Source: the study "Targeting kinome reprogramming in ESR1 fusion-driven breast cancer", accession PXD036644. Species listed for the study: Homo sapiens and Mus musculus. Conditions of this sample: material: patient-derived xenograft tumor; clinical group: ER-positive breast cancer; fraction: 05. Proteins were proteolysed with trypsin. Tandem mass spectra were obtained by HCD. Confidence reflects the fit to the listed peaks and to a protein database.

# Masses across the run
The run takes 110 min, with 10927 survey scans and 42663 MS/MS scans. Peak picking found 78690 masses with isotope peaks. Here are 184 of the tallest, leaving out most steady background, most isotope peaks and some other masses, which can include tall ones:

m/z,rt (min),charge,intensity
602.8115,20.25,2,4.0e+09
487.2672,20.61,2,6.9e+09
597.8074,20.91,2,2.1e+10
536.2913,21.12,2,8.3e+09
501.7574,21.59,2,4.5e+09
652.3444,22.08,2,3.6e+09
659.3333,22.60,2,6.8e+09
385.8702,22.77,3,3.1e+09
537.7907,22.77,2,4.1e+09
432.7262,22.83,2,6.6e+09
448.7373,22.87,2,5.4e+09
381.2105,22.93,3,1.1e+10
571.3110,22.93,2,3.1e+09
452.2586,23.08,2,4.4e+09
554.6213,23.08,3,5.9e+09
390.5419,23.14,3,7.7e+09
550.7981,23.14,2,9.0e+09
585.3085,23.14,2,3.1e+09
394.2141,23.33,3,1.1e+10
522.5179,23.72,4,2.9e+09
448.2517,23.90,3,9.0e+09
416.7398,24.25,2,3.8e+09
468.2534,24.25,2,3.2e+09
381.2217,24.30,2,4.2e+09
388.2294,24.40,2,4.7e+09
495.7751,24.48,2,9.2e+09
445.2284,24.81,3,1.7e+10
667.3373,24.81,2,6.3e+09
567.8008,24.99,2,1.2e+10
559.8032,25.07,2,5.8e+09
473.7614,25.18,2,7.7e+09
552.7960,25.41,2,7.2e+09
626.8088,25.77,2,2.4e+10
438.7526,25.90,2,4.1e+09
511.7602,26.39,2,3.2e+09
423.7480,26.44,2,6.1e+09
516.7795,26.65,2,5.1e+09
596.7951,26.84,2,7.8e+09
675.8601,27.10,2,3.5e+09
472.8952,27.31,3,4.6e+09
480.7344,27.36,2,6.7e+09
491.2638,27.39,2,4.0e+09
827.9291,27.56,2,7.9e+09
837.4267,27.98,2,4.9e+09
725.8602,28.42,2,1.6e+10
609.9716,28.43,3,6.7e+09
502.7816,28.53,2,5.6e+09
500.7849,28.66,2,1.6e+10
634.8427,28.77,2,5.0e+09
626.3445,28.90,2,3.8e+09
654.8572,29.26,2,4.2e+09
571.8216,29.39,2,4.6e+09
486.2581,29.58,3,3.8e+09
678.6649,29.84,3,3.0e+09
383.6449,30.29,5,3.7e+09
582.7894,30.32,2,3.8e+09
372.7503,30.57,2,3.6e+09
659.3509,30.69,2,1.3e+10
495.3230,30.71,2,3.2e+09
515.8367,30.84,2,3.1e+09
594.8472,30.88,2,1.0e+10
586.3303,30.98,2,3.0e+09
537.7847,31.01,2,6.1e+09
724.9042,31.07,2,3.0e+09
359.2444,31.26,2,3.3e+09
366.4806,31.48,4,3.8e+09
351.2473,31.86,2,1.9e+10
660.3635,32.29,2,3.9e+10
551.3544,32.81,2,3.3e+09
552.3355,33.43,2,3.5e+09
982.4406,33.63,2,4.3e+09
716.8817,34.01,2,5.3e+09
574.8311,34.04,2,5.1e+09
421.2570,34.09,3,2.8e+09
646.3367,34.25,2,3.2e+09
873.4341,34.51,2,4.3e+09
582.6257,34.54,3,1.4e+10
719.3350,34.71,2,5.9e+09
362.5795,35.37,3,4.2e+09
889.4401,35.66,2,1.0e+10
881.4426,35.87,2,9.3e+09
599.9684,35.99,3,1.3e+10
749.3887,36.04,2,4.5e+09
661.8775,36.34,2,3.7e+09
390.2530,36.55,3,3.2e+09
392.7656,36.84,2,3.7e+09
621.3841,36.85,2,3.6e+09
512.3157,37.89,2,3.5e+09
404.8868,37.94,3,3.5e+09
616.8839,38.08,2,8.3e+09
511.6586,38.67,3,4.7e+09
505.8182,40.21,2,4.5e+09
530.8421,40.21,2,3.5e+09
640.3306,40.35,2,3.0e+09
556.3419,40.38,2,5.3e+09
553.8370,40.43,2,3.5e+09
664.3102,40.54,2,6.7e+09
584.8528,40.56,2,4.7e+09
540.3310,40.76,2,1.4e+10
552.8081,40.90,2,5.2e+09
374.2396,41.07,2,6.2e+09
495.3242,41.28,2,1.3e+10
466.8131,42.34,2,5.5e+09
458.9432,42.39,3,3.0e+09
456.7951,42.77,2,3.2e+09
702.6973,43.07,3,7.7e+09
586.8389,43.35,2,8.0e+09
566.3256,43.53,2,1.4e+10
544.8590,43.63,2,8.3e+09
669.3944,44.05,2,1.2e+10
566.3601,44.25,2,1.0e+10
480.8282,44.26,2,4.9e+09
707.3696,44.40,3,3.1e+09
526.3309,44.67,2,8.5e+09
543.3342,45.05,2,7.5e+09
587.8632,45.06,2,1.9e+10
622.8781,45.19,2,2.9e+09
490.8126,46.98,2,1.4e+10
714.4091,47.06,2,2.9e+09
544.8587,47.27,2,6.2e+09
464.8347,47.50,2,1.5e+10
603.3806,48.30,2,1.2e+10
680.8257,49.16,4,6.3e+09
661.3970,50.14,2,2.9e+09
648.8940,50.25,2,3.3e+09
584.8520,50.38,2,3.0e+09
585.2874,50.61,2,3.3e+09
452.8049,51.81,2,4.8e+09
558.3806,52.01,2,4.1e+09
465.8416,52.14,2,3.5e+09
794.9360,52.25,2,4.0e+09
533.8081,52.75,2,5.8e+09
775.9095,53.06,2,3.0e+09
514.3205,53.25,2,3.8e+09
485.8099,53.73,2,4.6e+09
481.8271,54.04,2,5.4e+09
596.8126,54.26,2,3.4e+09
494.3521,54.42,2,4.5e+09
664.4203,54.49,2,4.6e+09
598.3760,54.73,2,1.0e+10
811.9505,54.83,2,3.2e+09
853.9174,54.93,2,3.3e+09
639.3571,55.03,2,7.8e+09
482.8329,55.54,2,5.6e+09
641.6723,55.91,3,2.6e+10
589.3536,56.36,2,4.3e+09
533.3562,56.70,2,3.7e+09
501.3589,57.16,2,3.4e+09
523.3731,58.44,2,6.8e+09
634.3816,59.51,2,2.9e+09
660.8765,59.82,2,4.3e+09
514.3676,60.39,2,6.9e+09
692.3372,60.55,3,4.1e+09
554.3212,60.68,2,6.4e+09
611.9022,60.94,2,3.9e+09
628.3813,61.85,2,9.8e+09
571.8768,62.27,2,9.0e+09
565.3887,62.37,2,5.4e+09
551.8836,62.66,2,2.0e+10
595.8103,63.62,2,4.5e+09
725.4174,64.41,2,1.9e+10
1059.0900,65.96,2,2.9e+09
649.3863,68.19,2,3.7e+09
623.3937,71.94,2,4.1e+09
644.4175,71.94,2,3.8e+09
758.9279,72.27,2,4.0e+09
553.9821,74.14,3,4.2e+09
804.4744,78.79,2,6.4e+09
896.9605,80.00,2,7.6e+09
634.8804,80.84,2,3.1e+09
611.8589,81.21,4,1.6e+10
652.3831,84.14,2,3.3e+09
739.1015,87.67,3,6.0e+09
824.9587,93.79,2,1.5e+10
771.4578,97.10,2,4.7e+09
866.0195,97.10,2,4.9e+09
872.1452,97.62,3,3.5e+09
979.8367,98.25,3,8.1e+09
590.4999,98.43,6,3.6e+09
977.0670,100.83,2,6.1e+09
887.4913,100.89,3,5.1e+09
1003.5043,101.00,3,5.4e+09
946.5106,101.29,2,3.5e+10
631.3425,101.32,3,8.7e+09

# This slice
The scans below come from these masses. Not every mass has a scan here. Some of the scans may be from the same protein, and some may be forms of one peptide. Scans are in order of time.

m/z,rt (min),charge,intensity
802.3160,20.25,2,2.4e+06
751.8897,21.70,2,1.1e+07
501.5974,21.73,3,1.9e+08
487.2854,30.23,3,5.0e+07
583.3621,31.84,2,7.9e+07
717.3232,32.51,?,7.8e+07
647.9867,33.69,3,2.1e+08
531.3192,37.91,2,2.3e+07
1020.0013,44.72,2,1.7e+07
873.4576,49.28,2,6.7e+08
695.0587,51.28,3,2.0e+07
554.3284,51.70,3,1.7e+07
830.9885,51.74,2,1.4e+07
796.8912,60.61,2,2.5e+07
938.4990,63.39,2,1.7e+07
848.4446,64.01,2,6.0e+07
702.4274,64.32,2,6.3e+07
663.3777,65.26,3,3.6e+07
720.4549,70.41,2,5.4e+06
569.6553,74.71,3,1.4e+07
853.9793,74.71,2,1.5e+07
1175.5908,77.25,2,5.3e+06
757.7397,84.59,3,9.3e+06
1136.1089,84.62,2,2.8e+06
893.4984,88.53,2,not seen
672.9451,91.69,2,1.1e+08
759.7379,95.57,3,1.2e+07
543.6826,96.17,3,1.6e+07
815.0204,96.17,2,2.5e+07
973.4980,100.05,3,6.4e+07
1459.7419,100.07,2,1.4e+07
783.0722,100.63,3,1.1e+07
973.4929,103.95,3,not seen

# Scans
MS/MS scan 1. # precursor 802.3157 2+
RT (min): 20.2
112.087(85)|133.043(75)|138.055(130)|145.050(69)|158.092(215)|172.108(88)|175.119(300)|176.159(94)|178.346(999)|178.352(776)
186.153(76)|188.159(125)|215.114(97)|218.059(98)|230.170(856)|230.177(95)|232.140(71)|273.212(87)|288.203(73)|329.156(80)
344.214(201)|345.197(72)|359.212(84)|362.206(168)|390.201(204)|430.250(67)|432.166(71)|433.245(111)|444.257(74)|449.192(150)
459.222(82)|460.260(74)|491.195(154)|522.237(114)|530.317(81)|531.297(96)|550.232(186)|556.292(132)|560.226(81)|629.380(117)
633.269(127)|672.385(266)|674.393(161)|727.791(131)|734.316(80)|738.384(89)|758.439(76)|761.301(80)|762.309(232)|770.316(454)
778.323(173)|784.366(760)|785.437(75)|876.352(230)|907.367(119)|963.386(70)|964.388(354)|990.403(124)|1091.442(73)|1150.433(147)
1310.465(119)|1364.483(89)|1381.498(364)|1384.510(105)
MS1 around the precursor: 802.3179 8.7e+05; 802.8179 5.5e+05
Possible sequences:
* [+229.1629]-C[+57.0215]C[+57.0215]M[+15.9949]ENSQGC[+57.0215]GR [99%]
From: Tetraspanin-9 (TSPAN9, O75954)
Peak identities: intact tag (230.170), prec-CH4SO(2+) (770.316), y1 (175.119), b4-CH4SO (762.309), b5-CH4SO (876.352), y1-NH3 (158.092), b1 (390.201), b2 (550.232), y7 (778.323), a1 (362.206), y4 (449.192), y10-CH4SO (1150.433), b3-CH4SO (633.269), y9-CH4SO (990.403), y8 (907.367), a2 (522.237), y2-NH3 (215.114), immonium R-NH3 (112.087), y5-NH3 (560.226), y7-NH3 (761.301), immonium C(cam) (133.043), b7-CH4SO (1091.442), y4-NH3 (432.166), y2 (232.140), b6-CH4SO (963.386)

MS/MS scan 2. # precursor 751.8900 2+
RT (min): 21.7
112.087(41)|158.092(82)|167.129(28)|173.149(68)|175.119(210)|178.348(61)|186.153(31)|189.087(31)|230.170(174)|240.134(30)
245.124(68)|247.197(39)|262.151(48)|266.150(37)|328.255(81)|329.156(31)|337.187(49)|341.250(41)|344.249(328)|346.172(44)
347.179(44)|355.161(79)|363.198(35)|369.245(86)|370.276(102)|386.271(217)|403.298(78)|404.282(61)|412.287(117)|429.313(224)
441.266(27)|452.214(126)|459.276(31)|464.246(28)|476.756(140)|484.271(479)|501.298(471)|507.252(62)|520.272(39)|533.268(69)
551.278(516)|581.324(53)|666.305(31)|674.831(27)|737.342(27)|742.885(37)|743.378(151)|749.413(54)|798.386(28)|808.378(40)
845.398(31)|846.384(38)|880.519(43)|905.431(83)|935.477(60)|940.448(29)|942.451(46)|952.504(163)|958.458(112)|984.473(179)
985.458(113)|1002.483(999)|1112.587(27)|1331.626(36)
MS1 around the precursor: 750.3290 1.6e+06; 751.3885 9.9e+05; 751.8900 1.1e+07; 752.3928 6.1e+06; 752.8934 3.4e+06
Possible sequences:
* [+229.1629]-RDPPAADSTTSR [99%]
From: Gag-Pol polyprotein (Q1KYL9, Mus musculus)
Peak identities: y10 (1002.483), y5 (551.278), b2-NH3 (484.271), b2 (501.298), b1 (386.271), y1 (175.119), y10-H2O (984.473), intact tag (230.170), b7 (952.504), prec-NH3(2+) (743.378), b7(2+) (476.756), internal PPAAD (452.214), y10-NH3 (985.458), y9 (905.431), y1-NH3 (158.092), internal PAAD (355.161), y5-H2O (533.268), y2-NH3 (245.124), b7-NH3 (935.477), b5-NH3 (749.413), b3-NH3 (581.324), internal PPAA (337.187), y2 (262.151), y3-NH3 (346.172), immonium R-NH3 (112.087), y8 (808.378), b8(2+) (520.272), prec-H2O(2+) (742.885), internal PPA (266.150), y3 (363.198), internal ST (189.087), y6 (666.305), internal PAA (240.134), y4 (464.246), y7 (737.342)

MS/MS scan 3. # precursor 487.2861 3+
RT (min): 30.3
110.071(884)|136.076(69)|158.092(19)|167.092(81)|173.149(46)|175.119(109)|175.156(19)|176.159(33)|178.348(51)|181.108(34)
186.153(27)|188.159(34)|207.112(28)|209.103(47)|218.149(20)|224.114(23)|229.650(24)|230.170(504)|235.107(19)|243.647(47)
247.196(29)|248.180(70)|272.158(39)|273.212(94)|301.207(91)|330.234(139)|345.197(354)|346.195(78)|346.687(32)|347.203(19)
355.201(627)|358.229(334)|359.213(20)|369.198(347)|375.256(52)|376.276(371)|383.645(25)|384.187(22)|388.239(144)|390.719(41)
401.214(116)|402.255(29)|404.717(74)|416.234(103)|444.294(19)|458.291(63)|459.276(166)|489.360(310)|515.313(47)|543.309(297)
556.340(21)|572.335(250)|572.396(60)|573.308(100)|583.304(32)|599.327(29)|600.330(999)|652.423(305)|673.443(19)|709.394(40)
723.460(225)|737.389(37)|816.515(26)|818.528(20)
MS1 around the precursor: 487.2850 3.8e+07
Possible sequences:
* [+229.1629]-AGQGGHAYLK[+229.1629] [99%]
From: Magnesium transporter NIPA2 (NIPA2, Q8N8Q9)
Peak identities: b5 (600.330), immonium H (110.071), intact tag (230.170), y1 (376.276), b6(2+) (369.198), b2 (358.229), y2 (489.360), y3 (652.423), b4 (543.309), a5 (572.335), y4 (723.460), y6(2+) (459.276), a2 (330.234), a1 (273.212), b1 (301.207), b7(2+) (404.717), immonium Y (136.076), a3 (458.291), internal HA (209.103), a4 (515.313), a6 (709.394), b6 (737.389), internal HA-CO (181.108), b5-NH3 (583.304), internal AY-CO (207.112), internal AY (235.107)

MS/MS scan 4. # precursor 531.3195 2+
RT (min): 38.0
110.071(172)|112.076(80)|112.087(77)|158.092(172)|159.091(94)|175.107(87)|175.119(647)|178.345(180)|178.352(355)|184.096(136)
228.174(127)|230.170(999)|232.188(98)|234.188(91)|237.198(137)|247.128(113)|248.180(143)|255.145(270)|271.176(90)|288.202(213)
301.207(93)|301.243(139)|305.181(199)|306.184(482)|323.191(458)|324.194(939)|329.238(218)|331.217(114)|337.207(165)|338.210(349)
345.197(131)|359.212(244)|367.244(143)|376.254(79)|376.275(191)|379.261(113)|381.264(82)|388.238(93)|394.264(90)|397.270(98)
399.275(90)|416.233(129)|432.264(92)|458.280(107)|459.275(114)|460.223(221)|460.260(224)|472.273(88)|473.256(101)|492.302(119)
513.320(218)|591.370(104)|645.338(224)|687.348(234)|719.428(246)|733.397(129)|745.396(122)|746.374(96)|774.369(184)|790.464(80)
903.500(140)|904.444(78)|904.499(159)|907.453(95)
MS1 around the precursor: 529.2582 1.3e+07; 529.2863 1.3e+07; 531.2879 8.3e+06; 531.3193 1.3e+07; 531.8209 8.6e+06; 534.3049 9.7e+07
Possible sequences:
* [+229.1629]-VYVAGAPR [99%]
From: Integrin alpha-11 (ITGA11, Q9UKX5)
Peak identities: intact tag (230.170), y1 (175.119), y2-NH3 (255.145), b5 (719.428), b1 (329.238), y1-NH3 (158.092), a1 (301.243), y7 (733.397), b2 (492.302), b3 (591.370), b6 (790.464), immonium R-NH3 (112.087)

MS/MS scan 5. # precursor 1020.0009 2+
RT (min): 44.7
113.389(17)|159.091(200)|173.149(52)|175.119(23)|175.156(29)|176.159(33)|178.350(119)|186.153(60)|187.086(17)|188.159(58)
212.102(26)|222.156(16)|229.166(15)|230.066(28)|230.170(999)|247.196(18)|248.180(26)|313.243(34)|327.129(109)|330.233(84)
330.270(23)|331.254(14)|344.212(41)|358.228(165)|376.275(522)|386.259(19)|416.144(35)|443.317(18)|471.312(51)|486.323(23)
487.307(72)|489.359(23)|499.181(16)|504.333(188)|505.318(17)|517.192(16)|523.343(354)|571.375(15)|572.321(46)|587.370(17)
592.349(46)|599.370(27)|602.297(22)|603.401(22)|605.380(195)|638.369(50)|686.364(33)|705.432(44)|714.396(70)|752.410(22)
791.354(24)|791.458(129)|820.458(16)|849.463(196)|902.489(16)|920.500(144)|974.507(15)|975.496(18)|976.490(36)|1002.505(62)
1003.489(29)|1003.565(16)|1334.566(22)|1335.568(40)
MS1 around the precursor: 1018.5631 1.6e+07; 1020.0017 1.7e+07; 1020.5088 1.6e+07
Possible sequences:
* [+229.1629]-QLQDSC[+57.0215]EEDLSEK[+229.1629] [99%]
From: Coiled-coil domain-containing protein 85C (CCDC85C, A6NKD9)
Peak identities: intact tag (230.170), y1 (376.275), b1 (358.228), a1 (330.233), y2-H2O (487.307), b4 (714.396), b2 (471.312), y3 (592.349), y4 (705.432), b3 (599.370), b9 (1334.566), a2 (443.317), y2 (505.318), y5 (820.458), a3 (571.375)

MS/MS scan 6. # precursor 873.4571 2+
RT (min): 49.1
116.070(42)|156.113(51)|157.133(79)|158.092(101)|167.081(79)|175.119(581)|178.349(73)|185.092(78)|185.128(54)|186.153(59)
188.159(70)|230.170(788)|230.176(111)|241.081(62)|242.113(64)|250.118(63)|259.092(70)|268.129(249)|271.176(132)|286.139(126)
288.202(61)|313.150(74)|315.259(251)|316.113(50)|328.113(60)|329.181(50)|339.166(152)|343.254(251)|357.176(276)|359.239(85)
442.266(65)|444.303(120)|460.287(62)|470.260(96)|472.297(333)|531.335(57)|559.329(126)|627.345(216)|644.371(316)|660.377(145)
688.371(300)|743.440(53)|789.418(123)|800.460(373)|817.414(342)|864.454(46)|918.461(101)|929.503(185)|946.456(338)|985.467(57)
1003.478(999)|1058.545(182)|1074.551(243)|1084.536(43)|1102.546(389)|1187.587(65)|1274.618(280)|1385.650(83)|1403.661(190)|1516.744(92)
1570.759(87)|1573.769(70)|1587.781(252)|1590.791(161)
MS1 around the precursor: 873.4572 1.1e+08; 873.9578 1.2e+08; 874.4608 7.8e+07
Possible sequences:
* [+229.1629]-LESEEEGVPSTAIR [99%]
From: Cyclin-dependent kinase 1 (CDK1, P06493)
Peak identities: b7 (1003.478), intact tag (230.170), y1 (175.119), b8 (1102.546), y8 (800.460), b5 (817.414), b6 (946.456), b2 (472.297), y6 (644.371), b4 (688.371), y12 (1274.618), internal PSTA (357.176), b1 (343.254), a1 (315.259), internal EGV-H2O (268.129), a8 (1074.551), y6-NH3 (627.345), y13 (1403.661), y9 (929.503), y10 (1058.545), a4 (660.377), y2-NH3 (271.176), internal EGV (286.139), b3 (559.329), a5 (789.418), a2 (444.303), y1-NH3 (158.092), a6 (918.461), internal PSTAI (470.260), y3 (359.239), y13-H2O (1385.650), internal PS-H2O (167.081), internal AI-CO (157.133), internal PS (185.092), internal EE (259.092), y11 (1187.587), internal EE-H2O (241.081), y4 (460.287), y2 (288.202), b7-H2O (985.467), a3 (531.335), internal AI (185.128), y7 (743.440), internal EEG (316.113), prec-H2O(2+) (864.454), b8-H2O (1084.536)

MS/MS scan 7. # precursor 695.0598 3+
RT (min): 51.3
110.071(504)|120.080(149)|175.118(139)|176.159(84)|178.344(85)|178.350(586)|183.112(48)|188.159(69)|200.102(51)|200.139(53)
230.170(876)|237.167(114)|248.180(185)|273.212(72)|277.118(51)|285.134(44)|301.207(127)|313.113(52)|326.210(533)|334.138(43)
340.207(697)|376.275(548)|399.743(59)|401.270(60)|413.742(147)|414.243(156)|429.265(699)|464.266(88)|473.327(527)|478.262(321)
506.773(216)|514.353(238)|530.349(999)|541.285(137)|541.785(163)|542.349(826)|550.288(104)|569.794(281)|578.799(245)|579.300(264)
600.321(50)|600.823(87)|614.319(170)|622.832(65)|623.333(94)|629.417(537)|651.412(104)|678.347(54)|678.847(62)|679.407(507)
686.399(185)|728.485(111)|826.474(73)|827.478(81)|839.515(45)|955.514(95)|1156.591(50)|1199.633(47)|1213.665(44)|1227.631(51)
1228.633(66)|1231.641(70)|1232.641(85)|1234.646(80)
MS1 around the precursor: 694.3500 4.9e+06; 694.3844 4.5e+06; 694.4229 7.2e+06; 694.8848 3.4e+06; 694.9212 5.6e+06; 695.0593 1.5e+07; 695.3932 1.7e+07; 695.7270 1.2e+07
Possible sequences:
* [+229.1629]-AQIHFEGSGAQVVGPK[+229.1629] [99%]
From: Gag-Pol polyprotein (Q1KYL9, Mus musculus)
Peak identities: y3 (530.349), intact tag (230.170), b3 (542.349), b2 (429.265), b4(2+) (340.207), y1 (376.275), y4 (629.417), y2 (473.327), b4 (679.407), immonium H (110.071), b6(2+) (478.262), b9-H2O(2+) (569.794), b9(2+) isotope (579.300), b9(2+) (578.799), a3 (514.353), b7(2+) (506.773), b10(2+) (614.319), b8-H2O(2+) isotope (541.785), b5(2+) isotope (414.243), immonium F (120.080), b5(2+) (413.742), b8-H2O(2+) (541.285), b1 (301.207), y2(2+) (237.167), y5 (728.485), a4 (651.412), b8(2+) (550.288), b6 (955.514), b5 (826.474), a1 (273.212), b10 isotope (1228.633), b11(2+) isotope (678.847), a2 (401.270), b11(2+) (678.347), internal AQ (200.102), internal FE (277.118), b10 (1227.631), b9 (1156.591), a10 (1199.633), y6-NH3 (839.515), internal HF (285.134), internal FEG (334.138)

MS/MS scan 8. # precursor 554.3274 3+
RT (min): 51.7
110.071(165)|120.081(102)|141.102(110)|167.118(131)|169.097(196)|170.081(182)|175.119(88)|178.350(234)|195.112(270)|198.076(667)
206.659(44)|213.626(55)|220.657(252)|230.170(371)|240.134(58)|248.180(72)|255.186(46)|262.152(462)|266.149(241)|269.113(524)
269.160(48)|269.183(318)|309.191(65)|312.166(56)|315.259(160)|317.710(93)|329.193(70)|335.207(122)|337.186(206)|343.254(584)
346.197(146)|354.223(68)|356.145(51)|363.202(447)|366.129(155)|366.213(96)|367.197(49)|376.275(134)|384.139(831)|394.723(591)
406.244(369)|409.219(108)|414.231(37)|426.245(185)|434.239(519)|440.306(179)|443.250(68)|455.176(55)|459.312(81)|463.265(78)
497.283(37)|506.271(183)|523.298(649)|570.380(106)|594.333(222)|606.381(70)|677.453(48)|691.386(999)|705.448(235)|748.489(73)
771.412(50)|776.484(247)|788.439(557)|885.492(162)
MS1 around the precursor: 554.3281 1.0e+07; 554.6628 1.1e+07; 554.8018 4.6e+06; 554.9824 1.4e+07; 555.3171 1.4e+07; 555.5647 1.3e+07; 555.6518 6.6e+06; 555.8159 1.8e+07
Possible sequences:
* [+229.1629]-LPPPAAPPPAPPPGR [99%]
From: FMR1 autosomal homolog 2 (Fxr2, A0A991EKZ2, Mus musculus)
Peak identities: y7 (691.386), y5 (523.298), y8(2+) (394.723), b1 (343.254), y8 (788.439), internal PPPAA (434.239), y5(2+) (262.152), internal PPPA (363.202), intact tag (230.170), internal PP (195.112), b6 (776.484), internal PPA (266.149), b5 (705.448), y6 (594.333), internal PPAA (337.186), internal PA (169.097), y4 (426.245), y5-NH3 (506.271), b2 (440.306), y9 (885.492), a1 (315.259), y7(2+) (346.197), internal PP-CO (167.118), internal PA-CO (141.102), y4-NH3 (409.219), y1 (175.119), a6 (748.489), y3 (329.193), y9(2+) (443.250), internal PAA (240.134), y3-NH3 (312.166), y4(2+) (213.626), y8-NH3 (771.412), a5 (677.453)

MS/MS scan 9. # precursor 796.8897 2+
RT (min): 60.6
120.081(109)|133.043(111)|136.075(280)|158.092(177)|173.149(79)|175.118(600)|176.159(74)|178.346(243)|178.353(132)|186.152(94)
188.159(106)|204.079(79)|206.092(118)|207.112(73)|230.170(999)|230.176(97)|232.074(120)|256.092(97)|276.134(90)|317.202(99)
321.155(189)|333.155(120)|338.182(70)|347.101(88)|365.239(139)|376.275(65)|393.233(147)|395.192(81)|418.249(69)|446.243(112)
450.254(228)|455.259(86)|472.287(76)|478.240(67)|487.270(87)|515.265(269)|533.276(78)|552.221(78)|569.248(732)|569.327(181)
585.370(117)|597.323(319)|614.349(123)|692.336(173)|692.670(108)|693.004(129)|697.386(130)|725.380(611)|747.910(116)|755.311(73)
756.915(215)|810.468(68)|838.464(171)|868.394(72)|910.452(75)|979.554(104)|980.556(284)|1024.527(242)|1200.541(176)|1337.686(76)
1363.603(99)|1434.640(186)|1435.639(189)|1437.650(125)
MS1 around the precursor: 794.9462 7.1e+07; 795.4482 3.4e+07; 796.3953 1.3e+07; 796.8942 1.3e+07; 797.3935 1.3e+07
Possible sequences:
* [+229.1629]-YGFQIADC[+57.0215]AYR [99%]
From: Immunoglobulin superfamily containing leucine-rich repeat protein (ISLR, O14498)
Peak identities: intact tag (230.170), y4 (569.248), b4 (725.380), y1 (175.118), b3 (597.323), immonium Y (136.075), b7 (1024.527), b2 (450.254), y2-NH3 (321.155), a3 (569.327), y1-NH3 (158.092), y10 (1200.541), b5 (838.464), b1 (393.233), a1 (365.239), a4 (697.386), internal GFQ (333.155), internal C[+57.0215]A (232.074), immonium C(cam) (133.043), immonium F (120.081), internal FQ (276.134), internal ADC[+57.0215] (347.101), internal C[+57.0215]A-CO (204.079), y4-NH3 (552.221), y6 (755.311), y7 (868.394), y2 (338.182), a5 (810.468)

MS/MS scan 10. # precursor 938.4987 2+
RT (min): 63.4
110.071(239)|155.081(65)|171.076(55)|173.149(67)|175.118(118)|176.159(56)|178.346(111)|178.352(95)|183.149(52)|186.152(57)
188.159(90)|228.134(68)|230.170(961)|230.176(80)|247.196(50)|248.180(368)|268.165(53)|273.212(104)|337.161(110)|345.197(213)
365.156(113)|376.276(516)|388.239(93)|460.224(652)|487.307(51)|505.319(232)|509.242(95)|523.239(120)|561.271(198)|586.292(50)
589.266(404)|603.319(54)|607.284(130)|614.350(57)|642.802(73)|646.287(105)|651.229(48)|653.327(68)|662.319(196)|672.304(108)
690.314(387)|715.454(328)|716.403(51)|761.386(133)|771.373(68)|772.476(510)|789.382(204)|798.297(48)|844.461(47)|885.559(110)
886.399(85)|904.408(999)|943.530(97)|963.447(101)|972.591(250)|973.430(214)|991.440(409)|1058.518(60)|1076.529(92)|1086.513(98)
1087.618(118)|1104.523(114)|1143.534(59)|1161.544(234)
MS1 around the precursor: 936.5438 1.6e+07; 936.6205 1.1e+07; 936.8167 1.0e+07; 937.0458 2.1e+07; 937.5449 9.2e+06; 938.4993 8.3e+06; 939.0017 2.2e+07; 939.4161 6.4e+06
Possible sequences:
* [+229.1629]-DDETVDSLGPLEK[+229.1629] [99%]
From: Cell division cycle protein 23 homolog (CDC23, Q9UJX2)
Peak identities: b6 (904.408), intact tag (230.170), b2 (460.224), y1 (376.276), y5 (772.476), b7 (991.440), b3 (589.266), b4 (690.314), y4 (715.454), y7 (972.591), b9 (1161.544), y2 (505.319), b7-H2O (973.430), b1 (345.197), b5 (789.382), a3 (561.271), a4 (662.319), a5 (761.386), y8 (1087.618), b8 (1104.523), y6 (885.559), b4-H2O (672.304), a7 (963.447), b8-H2O (1086.513), a8 (1076.529), b6-H2O (886.399), b5-H2O (771.373), internal GP (155.081), b9-H2O (1143.534), internal LGP (268.165), y2-H2O (487.307)

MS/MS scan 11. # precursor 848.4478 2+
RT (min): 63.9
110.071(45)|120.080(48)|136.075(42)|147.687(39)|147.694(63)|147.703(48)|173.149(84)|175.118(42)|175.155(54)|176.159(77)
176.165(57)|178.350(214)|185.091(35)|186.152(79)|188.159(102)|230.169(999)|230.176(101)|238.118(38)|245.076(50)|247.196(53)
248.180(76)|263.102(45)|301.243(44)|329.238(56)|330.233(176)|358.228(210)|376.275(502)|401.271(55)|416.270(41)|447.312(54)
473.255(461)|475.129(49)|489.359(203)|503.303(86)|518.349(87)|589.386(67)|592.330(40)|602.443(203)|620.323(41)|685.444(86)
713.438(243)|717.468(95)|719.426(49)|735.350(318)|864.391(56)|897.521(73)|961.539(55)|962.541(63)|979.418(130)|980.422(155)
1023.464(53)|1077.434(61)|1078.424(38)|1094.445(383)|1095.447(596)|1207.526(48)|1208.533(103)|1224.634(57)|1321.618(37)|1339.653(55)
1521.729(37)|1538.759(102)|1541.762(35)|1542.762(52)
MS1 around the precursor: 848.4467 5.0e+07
Possible sequences:
* [+229.1629]-QDFDEDDILK[+229.1629] [99%]
From: Eukaryotic translation initiation factor 5B (EIF5B, O60841)
Peak identities: intact tag (230.169), y1 (376.275), b2 (473.255), b7 (1094.445), b4 (735.350), b1 (358.228), y2 (489.359), y3 (602.443), a1 (330.233), b6 isotope (980.422), b6 (979.418), y4 (717.468), y6 isotope (962.541), b5 (864.391), y6 (961.539), internal DEDD (475.129), b8 (1207.526), immonium F (120.080), b3 (620.323), a3 (592.330)

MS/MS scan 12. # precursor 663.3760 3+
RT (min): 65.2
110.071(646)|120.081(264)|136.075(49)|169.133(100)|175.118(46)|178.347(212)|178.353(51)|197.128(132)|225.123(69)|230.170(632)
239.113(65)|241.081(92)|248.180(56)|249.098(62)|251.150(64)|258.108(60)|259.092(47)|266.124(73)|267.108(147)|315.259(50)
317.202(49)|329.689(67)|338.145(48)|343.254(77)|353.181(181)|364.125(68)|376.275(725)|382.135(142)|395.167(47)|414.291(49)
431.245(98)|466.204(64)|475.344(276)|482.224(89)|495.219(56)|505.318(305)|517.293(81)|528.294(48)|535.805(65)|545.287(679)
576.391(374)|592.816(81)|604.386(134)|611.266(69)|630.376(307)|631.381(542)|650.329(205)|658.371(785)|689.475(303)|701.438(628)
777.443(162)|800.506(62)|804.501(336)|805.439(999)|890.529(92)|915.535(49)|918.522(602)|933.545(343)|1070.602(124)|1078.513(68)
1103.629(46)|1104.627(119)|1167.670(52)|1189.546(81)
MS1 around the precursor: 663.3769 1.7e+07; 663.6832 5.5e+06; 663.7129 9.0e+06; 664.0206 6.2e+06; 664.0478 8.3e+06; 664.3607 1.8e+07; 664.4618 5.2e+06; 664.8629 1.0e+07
Possible sequences:
* [+229.1629]-SNNIFLHEDLTVK[+229.1629] [99%]
From: Serine/threonine-protein kinase B-raf (BRAF, P15056)
Peak identities: b5 (805.439), b4 (658.371), y1 (376.275), b3 (545.287), immonium H (110.071), intact tag (230.170), b6 (918.522), y3 (576.391), y6 (933.545), y5 (804.501), a4 (630.376), y4 (689.475), y2 (475.344), immonium F (120.081), b9(2+) (650.329), a5 (777.443), internal HE (267.108), internal HED (382.135), y7 (1070.602), b2 (431.245), a6 (890.529), b8(2+) (592.816), a3 (517.293), internal HED-H2O (364.125), internal HE-CO (239.113), y7(2+) (535.805), internal LH (251.150), internal HE-H2O (249.098), internal LHED (495.219), y6-H2O (915.535), b1 (317.202), b7(2+) (528.294)

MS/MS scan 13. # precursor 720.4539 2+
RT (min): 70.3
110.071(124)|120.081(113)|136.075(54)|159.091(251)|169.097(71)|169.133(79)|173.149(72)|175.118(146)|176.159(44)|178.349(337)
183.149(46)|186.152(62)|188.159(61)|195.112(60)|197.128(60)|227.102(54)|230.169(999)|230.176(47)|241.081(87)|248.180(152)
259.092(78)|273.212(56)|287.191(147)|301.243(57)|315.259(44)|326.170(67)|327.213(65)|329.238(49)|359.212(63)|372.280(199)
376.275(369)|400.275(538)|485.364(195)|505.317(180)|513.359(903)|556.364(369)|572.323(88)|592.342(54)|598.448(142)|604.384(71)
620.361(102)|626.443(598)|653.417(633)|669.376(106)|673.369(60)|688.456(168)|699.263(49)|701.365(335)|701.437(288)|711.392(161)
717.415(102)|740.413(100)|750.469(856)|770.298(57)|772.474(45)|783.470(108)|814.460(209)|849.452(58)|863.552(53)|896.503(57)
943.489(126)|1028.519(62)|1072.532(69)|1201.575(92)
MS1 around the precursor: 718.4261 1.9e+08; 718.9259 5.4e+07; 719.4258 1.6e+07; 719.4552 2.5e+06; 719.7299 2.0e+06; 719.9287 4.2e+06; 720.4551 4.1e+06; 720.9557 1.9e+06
Possible sequences:
* [+229.1629]-GLLLPPPM[+15.9949]K[+229.1629] [99%]
From: Eukaryotic translation initiation factor 5B (EIF5B, O60841)
Peak identities: intact tag (230.169), b3 (513.359), y5-CH4SO (750.469), y4-CH4SO (653.417), b4 (626.443), b2 (400.275), y1 (376.275), y3-CH4SO (556.364), y5 (814.460), a2 (372.280), a3 (485.364), prec-CH4SO(2+) (688.456), b1 (287.191), a4 (598.448), y4 (717.415), y3 (620.361), y4-CH4SO(2+) (327.213), y4(2+) (359.212), y6-CH4SO (863.552)

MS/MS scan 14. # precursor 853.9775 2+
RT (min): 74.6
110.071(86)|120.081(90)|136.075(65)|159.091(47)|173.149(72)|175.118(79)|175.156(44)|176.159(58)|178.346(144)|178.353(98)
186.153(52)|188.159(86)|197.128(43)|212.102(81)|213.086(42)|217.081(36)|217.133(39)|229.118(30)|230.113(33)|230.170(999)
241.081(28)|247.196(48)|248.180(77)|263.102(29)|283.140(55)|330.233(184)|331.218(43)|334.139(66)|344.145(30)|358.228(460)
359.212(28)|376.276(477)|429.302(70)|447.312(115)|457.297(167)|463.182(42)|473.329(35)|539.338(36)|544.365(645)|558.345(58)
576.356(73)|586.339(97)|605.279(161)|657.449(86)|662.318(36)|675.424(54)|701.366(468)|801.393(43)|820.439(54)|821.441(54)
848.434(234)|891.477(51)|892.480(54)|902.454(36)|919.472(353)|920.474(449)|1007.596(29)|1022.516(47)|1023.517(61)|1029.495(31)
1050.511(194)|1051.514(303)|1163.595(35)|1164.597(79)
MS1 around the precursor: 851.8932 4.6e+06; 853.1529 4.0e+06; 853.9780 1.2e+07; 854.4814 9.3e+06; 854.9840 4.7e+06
Possible sequences:
* [+229.1629]-QVEDFAMIPAK[+229.1629] [99%]
From: DNA-directed RNA polymerase III subunit RPC3 (POLR3C, Q9BUI4)
Peak identities: intact tag (230.170), y3 (544.365), y1 (376.276), b4 (701.366), b1 (358.228), b6 (919.472), b5 (848.434), b7 (1050.511), a1 (330.233), b2 (457.297), y2 (447.312), b3 (586.339), immonium F (120.081), y4 (657.449), a2 (429.302), internal DFA (334.139), a3 (558.345), a6 isotope (892.480), a5 (820.439), a5 isotope (821.441), a6 (891.477), a7 (1022.516), internal EDFA (463.182), b8 (1163.595), internal VE (229.118), internal VED (344.145), internal DF (263.102)

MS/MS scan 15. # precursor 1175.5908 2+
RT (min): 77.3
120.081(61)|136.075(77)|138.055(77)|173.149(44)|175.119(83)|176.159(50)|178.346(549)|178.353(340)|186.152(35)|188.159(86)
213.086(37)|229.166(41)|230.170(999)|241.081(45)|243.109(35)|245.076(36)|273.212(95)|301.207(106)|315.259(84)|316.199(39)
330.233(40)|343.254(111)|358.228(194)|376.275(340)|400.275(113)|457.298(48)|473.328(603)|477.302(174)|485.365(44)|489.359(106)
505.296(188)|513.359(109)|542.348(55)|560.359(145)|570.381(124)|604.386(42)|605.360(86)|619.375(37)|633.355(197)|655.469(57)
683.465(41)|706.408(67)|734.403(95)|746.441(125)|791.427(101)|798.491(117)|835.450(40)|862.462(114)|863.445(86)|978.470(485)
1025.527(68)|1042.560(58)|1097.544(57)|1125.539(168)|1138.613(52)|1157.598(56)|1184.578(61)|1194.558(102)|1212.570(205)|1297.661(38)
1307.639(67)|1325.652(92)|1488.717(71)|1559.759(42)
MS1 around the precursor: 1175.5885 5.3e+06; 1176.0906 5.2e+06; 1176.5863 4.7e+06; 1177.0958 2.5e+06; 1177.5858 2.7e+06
Possible sequences:
* [+229.1629]-AGFQTEDFSLYAC[+57.0215]ASPK[+229.1629] [99%]
From: Serine/threonine-protein kinase B-raf (BRAF, P15056)
Peak identities: intact tag (230.170), y2 (473.328), b7 (978.470), y1 (376.275), b9 (1212.570), b4 (633.355), b2 (358.228), b3 (505.296), a3 (477.302), b8 (1125.539), y3 (560.359), y6 (862.462), b1 (301.207), b9-H2O (1194.558), y5 (791.427), a1 (273.212), b5 (734.403), b10 (1325.652), a4 (605.360), b6 (863.445), immonium Y (136.075), b11 (1488.717), y7 (1025.527), a5 (706.408), b10-H2O (1307.639), a9 (1184.578), immonium F (120.081), a8 (1097.544), y3-H2O (542.348), y8 (1138.613), b12 (1559.759), a6 (835.450), a2 (330.233), a10 (1297.661), internal ED (245.076)

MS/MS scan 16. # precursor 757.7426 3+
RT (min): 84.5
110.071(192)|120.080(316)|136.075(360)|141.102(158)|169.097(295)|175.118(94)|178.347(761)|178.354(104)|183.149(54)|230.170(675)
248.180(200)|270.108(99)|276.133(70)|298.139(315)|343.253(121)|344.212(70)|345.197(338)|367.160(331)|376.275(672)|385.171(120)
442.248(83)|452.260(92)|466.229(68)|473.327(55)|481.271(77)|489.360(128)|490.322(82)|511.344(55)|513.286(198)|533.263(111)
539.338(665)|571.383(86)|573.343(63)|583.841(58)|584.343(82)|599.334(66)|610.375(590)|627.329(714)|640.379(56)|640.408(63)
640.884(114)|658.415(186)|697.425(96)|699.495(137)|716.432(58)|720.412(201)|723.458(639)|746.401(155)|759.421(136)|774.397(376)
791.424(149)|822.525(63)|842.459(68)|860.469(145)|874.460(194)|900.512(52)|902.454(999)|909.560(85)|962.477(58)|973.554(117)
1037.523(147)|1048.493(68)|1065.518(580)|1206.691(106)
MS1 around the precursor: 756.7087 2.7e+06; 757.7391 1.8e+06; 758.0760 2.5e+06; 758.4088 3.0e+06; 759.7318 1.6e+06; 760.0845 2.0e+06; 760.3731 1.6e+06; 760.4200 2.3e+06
Possible sequences:
* [+229.1629]-DPANFQYPAESVLAYK[+229.1629] [90%]
From: NAD(P)H dehydrogenase [quinone] 1 (NQO1, P15559)
Peak identities: b6 (902.454), b4 (627.329), intact tag (230.170), y1 (376.275), y2 (539.338), y4 (723.458), y3 (610.375), b7 (1065.518), b5 (774.397), immonium Y (136.075), b1 (345.197), immonium F (120.080), internal PAE (298.139), internal PA (169.097), b3 (513.286), a6 (874.460), internal PA-CO (141.102), a5 (746.401), a7 (1037.523), internal PAES (385.171), y9 (1206.691), y6 (909.560), b2 (442.248), internal FQ (276.133), b7-NH3 (1048.493), a4 (599.334), y5 (822.525)

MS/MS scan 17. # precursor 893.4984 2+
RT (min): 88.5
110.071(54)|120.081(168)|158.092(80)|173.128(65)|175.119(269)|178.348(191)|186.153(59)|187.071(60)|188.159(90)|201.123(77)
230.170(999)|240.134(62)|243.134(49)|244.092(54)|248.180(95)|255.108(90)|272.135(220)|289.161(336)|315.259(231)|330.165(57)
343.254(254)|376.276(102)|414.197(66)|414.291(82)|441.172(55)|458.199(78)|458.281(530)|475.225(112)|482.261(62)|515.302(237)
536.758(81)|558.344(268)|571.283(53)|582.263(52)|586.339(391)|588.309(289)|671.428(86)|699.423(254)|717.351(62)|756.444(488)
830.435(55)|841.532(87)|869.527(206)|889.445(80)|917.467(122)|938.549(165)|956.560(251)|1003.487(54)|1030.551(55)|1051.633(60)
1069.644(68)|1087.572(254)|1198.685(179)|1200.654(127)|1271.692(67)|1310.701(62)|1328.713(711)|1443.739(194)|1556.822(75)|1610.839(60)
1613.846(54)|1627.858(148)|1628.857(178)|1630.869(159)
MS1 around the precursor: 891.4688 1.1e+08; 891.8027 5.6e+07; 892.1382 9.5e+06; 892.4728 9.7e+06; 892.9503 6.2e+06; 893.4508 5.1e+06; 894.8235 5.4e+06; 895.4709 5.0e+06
Possible sequences:
* [+229.1629]-LDGALGLSLEIGENR [99%]
From: PIH1 domain-containing protein 1 (PIH1D1, Q9NWS0)
Peak identities: intact tag (230.170), y13 (1328.713), b2 (458.281), b6 (756.444), b4 (586.339), y2 (289.161), y5 (588.309), y1 (175.119), a4 (558.344), b1 (343.254), b5 (699.423), y10 (1087.572), b8 (956.560), b3 (515.302), a1 (315.259), y2-NH3 (272.135), b7 (869.527), y14 (1443.739), b10 (1198.685), b8-H2O (938.549), y11 (1200.654), y8 (917.467), y4 (475.225), a7 (841.532), a5 (671.428), y1-NH3 (158.092), y4-NH3 (458.199), internal LS (201.123), b9 (1069.644), y12 (1271.692), internal IGEN (414.197), internal LS-CO (173.128), y6 (717.351), y13-H2O (1310.701), b9-H2O (1051.633), internal GE (187.071), internal SLE (330.165), y7 (830.435), y9 (1030.551), internal EN (244.092), y5-NH3 (571.283), internal LE (243.134)

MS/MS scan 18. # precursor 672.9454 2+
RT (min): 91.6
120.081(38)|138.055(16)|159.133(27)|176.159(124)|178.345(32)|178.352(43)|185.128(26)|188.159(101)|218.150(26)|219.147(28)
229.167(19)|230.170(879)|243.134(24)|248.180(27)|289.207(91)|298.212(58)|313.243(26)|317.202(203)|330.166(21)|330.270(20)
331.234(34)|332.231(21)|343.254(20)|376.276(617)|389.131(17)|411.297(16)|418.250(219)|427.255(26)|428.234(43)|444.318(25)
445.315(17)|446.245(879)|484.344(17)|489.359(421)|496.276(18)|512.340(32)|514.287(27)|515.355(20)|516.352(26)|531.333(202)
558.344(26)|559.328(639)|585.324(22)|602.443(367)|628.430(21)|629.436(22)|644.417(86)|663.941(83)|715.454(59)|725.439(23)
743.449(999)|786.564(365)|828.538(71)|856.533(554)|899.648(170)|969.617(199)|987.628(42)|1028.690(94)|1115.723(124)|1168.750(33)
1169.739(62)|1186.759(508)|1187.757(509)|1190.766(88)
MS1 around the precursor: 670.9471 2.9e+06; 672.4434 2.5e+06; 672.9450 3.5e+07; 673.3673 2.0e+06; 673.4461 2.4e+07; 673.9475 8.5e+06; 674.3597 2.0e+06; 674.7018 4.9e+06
Possible sequences:
* [+229.1629]-SEILALLK[+229.1629] [99%]
From: Gag-Pol polyprotein (Q1KYL9, Mus musculus)
Peak identities: b5 (743.449), b2 (446.245), intact tag (230.170), b3 (559.328), y1 (376.276), b6 (856.533), y2 (489.359), y3 (602.443), y5 (786.564), a2 (418.250), b1 (317.202), a3 (531.333), b7 (969.617), y6 (899.648), y7 (1028.690), a1 (289.207), prec-H2O(2+) (663.941), a6 (828.538), a5 (715.454), internal ILA (298.212), b2-H2O (428.234), internal LA (185.128), internal EILA (427.255), internal EI (243.134), b5-H2O (725.439), internal ILAL (411.297)

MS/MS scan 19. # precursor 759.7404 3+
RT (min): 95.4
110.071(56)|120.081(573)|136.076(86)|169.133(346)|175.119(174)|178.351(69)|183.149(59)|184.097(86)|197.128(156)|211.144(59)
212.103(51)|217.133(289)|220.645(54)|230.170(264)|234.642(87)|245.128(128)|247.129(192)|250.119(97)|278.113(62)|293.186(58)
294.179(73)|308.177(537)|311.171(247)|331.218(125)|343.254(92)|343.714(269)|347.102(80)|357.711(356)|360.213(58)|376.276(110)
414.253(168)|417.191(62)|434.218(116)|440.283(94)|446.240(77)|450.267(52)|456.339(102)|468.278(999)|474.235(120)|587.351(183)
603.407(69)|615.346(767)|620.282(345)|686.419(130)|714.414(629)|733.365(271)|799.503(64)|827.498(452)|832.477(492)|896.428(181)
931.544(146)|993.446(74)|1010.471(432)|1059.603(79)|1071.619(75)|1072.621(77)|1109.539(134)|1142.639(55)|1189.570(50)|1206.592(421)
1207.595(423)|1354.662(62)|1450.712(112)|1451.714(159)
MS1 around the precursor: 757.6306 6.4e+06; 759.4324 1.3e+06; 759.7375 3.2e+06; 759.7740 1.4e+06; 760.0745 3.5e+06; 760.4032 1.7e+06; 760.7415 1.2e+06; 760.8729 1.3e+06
Possible sequences:
* [+229.1629]-THFVLPFPVNYIGEC[+57.0215]VR [99%]
From: Presequence protease, mitochondrial (Pitrm1, Q8K411, Mus musculus)
Peak identities: b2 (468.278), b3 (615.346), b4 (714.414), immonium F (120.081), b3(2+) (308.177), b5 (827.498), y8 (1010.471), y10 isotope (1207.595), y10 (1206.592), b4(2+) (357.711), internal PV-CO (169.133), y5 (620.282), internal PF-CO (217.133), y6 (733.365), intact tag (230.170), internal PVN (311.171), a3 (587.351), y7 (896.428), y1 (175.119), b5(2+) (414.253), y12 isotope (1451.714), internal PV (197.128), y9 (1109.539), a4 (686.419), internal PF (245.128), b1 (331.218), internal PVNY (474.235), y3 (434.218), y12 (1450.712), internal NY-CO (250.119), a2 (440.283), b2(2+) (234.642), immonium Y (136.076), internal GEC[+57.0215] (347.102), b7 isotope (1072.621), b7 (1071.619), y8-NH3 (993.446), a5 (799.503), internal NY (278.113), y3-NH3 (417.191), internal LP-CO (183.149), internal LP (211.144), immonium H (110.071), b2-H2O (450.267), y10-NH3 (1189.570)

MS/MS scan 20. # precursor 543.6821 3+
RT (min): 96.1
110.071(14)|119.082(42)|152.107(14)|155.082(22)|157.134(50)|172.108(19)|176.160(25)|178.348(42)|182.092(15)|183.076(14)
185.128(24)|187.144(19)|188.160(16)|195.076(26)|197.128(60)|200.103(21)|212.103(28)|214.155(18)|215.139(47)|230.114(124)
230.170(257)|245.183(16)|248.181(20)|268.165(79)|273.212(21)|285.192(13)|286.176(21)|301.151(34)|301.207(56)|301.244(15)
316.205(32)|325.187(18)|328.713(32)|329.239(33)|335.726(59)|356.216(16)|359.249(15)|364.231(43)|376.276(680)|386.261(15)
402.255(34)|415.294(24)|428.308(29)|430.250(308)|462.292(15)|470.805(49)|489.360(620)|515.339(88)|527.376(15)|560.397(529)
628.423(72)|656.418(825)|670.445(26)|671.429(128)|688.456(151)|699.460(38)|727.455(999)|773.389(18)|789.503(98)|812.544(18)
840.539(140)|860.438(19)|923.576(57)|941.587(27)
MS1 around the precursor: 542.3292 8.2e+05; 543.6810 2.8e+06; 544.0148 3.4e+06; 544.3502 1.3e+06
Possible sequences:
* [+229.1629]-AELIALTQALK[+229.1629] [99%]
From: Gag-Pol polyprotein (Q1KYL9, Mus musculus)
Peak identities: b5 (727.455), b4 (656.418), y1 (376.276), y2 (489.360), y3 (560.397), b2 (430.250), intact tag (230.170), y4 (688.456), b6 (840.539), y4-NH3 (671.429), internal TQ (230.114), y5 (789.503), a3 (515.339), internal ALT-H2O (268.165), a4 (628.423), internal LT-H2O (197.128), b7-H2O (923.576), b1 (301.207), internal IA-CO (157.134), internal LT (215.139), a5 (699.460), a2 (402.255), internal TQA (301.151), internal TQ-H2O (212.103), b7 (941.587), y4-H2O (670.445), internal IA (185.128), internal QA (200.103), a1 (273.212), internal ALT (286.176), internal LT-CO (187.144), internal QA-CO (172.108), a6 (812.544), internal ELI (356.216), y2(2+) (245.183), y1-NH3 (359.249)

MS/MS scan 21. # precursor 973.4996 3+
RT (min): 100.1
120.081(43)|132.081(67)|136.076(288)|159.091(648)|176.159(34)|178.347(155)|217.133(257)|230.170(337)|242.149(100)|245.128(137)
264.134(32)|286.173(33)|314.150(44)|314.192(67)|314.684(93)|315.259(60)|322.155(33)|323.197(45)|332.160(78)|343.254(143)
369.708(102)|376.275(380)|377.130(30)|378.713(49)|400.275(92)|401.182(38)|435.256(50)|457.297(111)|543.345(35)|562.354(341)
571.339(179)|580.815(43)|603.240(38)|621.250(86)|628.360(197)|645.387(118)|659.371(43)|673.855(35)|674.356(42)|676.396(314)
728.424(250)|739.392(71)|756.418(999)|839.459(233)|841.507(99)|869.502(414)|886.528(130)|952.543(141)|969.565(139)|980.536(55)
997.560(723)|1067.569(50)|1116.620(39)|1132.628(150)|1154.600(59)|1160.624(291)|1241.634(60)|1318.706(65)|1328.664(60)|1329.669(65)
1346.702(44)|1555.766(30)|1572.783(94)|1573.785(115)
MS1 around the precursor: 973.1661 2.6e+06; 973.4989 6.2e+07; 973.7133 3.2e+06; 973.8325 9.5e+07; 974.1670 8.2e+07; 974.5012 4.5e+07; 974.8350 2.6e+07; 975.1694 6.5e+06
Possible sequences:
* [+229.1629]-LGGNGQLQYWPFSSSDLYNWK[+229.1629] [99%]
From: Gag-Pol polyprotein (Q1KYL9, Mus musculus)
Peak identities: b6 (756.418), b8 (997.560), immonium W (159.091), b7 (869.502), y1 (376.275), y2 (562.354), intact tag (230.170), y3 (676.396), b9 (1160.624), immonium Y (136.076), internal PF-CO (217.133), a6 (728.424), y4 (839.459), b5 (628.360), b4 (571.339), a9 (1132.628), b1 (343.254), y5 (952.543), a8 (969.565), internal PF (245.128), b12-NH3 (1573.785), b3 (457.297), internal QL (242.149), a7 (841.507), y11 (1572.783), b2 (400.275), internal PFSSSD (621.250), internal PFS (332.160), b6-NH3 (739.392), b10-NH3 (1329.669), a10 (1318.706), a1 (315.259), y9 (1328.664), y8 (1241.634), y7 (1154.600), b8-NH3 (980.536), y6 (1067.569), b10 (1346.702), internal PFS-H2O (314.150), y3-NH3 (659.371), immonium F (120.081), a4 (543.345), internal SSSD (377.130), y11-NH3 (1555.766)

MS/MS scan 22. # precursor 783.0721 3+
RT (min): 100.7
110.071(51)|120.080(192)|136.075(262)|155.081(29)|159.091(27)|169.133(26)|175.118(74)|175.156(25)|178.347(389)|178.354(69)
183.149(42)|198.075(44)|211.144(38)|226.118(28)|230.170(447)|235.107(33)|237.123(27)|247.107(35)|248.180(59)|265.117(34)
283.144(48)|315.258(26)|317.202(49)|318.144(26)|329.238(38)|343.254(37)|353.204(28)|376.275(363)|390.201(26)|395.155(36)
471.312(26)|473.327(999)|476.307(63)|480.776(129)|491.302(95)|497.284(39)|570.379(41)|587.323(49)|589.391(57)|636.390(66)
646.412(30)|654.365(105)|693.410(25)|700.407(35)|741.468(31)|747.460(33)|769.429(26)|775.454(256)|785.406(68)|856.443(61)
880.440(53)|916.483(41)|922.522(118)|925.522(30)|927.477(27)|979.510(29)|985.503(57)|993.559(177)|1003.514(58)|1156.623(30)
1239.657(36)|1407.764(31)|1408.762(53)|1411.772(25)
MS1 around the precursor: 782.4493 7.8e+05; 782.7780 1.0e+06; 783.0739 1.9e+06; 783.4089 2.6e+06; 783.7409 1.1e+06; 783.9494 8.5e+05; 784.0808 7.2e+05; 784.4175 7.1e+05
Possible sequences:
* [+229.1629]-VFIGEFAYTYAAMYDK[+229.1629] [99%]
From: NAD(P)H dehydrogenase [quinone] 1 (NQO1, P15559)
Peak identities: intact tag (230.170), y1 (376.275), immonium Y (136.075), b5 (775.454), immonium F (120.080), b7 (993.559), b6 (922.522), y3 (654.365), y2 (491.302), y4 (785.406), b2 (476.307), y5 (856.443), b3 (589.391), b1 (329.238), b9-H2O (1239.657), a5 (747.460), b8 (1156.623), b4 (646.412), y6 (927.477)

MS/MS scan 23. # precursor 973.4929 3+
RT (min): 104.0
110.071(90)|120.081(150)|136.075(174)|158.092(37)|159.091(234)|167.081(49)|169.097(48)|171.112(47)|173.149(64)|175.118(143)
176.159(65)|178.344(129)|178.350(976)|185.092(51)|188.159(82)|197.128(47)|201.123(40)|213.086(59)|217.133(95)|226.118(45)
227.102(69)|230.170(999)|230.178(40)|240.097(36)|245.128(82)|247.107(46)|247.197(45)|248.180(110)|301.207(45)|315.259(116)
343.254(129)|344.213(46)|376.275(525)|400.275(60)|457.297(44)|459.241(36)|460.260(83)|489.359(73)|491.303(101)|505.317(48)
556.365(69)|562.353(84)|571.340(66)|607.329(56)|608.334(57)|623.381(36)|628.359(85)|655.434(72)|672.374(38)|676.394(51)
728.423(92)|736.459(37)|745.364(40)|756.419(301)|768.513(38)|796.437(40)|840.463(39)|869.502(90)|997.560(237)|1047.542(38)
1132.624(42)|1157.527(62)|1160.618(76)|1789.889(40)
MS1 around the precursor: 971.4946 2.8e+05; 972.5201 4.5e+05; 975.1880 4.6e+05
The same precursor as scan 21, but 4 min later. The peaks in common include scan 21's b5, b6, b7, b8, b9, y1, y2 and y3.
Possible sequences:
* [+229.1629]-LGGNGQLQYWPFSSSDLYNWK[+229.1629] [90%]
From: Gag-Pol polyprotein (Q1KYL9, Mus musculus)
Peak identities: intact tag (230.170), y1 (376.275), b6 (756.419), b8 (997.560), immonium W (159.091), immonium Y (136.075), immonium F (120.081), b1 (343.254), a1 (315.259), a6 (728.423), b7 (869.502), b5 (628.359), y2 (562.353), b9 (1160.618), b4 (571.340), b2 (400.275), y3 (676.394), b3 (457.297), a9 (1132.624)

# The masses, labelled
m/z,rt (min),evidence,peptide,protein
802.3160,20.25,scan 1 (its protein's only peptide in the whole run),[+229.1629]-C[+57.0215]C[+57.0215]M[+15.9949]ENSQGC[+57.0215]GR,TSPAN9 (rests on one peptide)
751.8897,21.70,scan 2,[+229.1629]-RDPPAADSTTSR,Gag-Pol polyprotein (Q1KYL9)
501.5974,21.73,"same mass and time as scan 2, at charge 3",[+229.1629]-RDPPAADSTTSR,Gag-Pol polyprotein (Q1KYL9)
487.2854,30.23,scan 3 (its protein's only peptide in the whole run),[+229.1629]-AGQGGHAYLK[+229.1629],NIPA2 (rests on one peptide)
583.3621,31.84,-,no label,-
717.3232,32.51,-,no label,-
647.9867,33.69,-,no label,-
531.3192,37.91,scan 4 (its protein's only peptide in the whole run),[+229.1629]-VYVAGAPR,ITGA11 (rests on one peptide)
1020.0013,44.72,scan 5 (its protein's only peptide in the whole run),[+229.1629]-QLQDSC[+57.0215]EEDLSEK[+229.1629],CCDC85C (rests on one peptide)
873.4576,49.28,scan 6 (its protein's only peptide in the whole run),[+229.1629]-LESEEEGVPSTAIR,CDK1 (rests on one peptide)
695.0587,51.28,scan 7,[+229.1629]-AQIHFEGSGAQVVGPK[+229.1629],Gag-Pol polyprotein (Q1KYL9)
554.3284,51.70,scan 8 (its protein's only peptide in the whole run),[+229.1629]-LPPPAAPPPAPPPGR,Fxr2 (rests on one peptide)
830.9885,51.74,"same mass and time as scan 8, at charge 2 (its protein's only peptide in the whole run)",[+229.1629]-LPPPAAPPPAPPPGR,Fxr2 (rests on one peptide)
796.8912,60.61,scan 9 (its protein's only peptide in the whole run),[+229.1629]-YGFQIADC[+57.0215]AYR,ISLR (rests on one peptide)
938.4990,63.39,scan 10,[+229.1629]-DDETVDSLGPLEK[+229.1629],CDC23
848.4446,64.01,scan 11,[+229.1629]-QDFDEDDILK[+229.1629],EIF5B
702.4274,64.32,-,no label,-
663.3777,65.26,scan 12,[+229.1629]-SNNIFLHEDLTVK[+229.1629],BRAF
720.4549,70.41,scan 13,[+229.1629]-GLLLPPPM[+15.9949]K[+229.1629],EIF5B
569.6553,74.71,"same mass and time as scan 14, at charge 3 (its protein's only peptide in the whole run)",[+229.1629]-QVEDFAMIPAK[+229.1629],POLR3C (rests on one peptide)
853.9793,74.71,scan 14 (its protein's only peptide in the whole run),[+229.1629]-QVEDFAMIPAK[+229.1629],POLR3C (rests on one peptide)
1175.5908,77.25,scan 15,[+229.1629]-AGFQTEDFSLYAC[+57.0215]ASPK[+229.1629],BRAF
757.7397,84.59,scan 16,[+229.1629]-DPANFQYPAESVLAYK[+229.1629],NQO1
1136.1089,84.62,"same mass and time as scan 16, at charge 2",[+229.1629]-DPANFQYPAESVLAYK[+229.1629],NQO1
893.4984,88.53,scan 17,[+229.1629]-LDGALGLSLEIGENR,PIH1D1
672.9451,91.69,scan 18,[+229.1629]-SEILALLK[+229.1629],Gag-Pol polyprotein (Q1KYL9)
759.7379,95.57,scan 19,[+229.1629]-THFVLPFPVNYIGEC[+57.0215]VR,Pitrm1
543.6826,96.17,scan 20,[+229.1629]-AELIALTQALK[+229.1629],Gag-Pol polyprotein (Q1KYL9)
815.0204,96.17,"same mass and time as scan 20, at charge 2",[+229.1629]-AELIALTQALK[+229.1629],Gag-Pol polyprotein (Q1KYL9)
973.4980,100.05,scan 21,[+229.1629]-LGGNGQLQYWPFSSSDLYNWK[+229.1629],Gag-Pol polyprotein (Q1KYL9)
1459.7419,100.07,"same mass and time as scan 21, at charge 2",[+229.1629]-LGGNGQLQYWPFSSSDLYNWK[+229.1629],Gag-Pol polyprotein (Q1KYL9)
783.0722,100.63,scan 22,[+229.1629]-VFIGEFAYTYAAMYDK[+229.1629],NQO1
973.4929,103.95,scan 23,[+229.1629]-LGGNGQLQYWPFSSSDLYNWK[+229.1629],Gag-Pol polyprotein (Q1KYL9)

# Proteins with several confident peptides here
- Scans 2, 7, 18, 20, 21 and 23: 5 peptides of Gag-Pol polyprotein (Q1KYL9, Mus musculus). These scans cover residues 201-212, 218-238, 636-651, 1219-1229 and 1273-1280 of its 1734 residues.
- Scans 11 and 13: 2 peptides of Eukaryotic translation initiation factor 5B (EIF5B, O60841). These scans cover residues 51-60 and 903-911 of its 1220 residues.
- Scans 12 and 15: 2 peptides of Serine/threonine-protein kinase B-raf (BRAF, P15056). These scans cover residues 579-591 and 736-752 of its 766 residues.
- Scans 16 and 22: 2 peptides of NAD(P)H dehydrogenase [quinone] 1 (NQO1, P15559). These scans cover residues 62-77 and 120-135 of its 274 residues.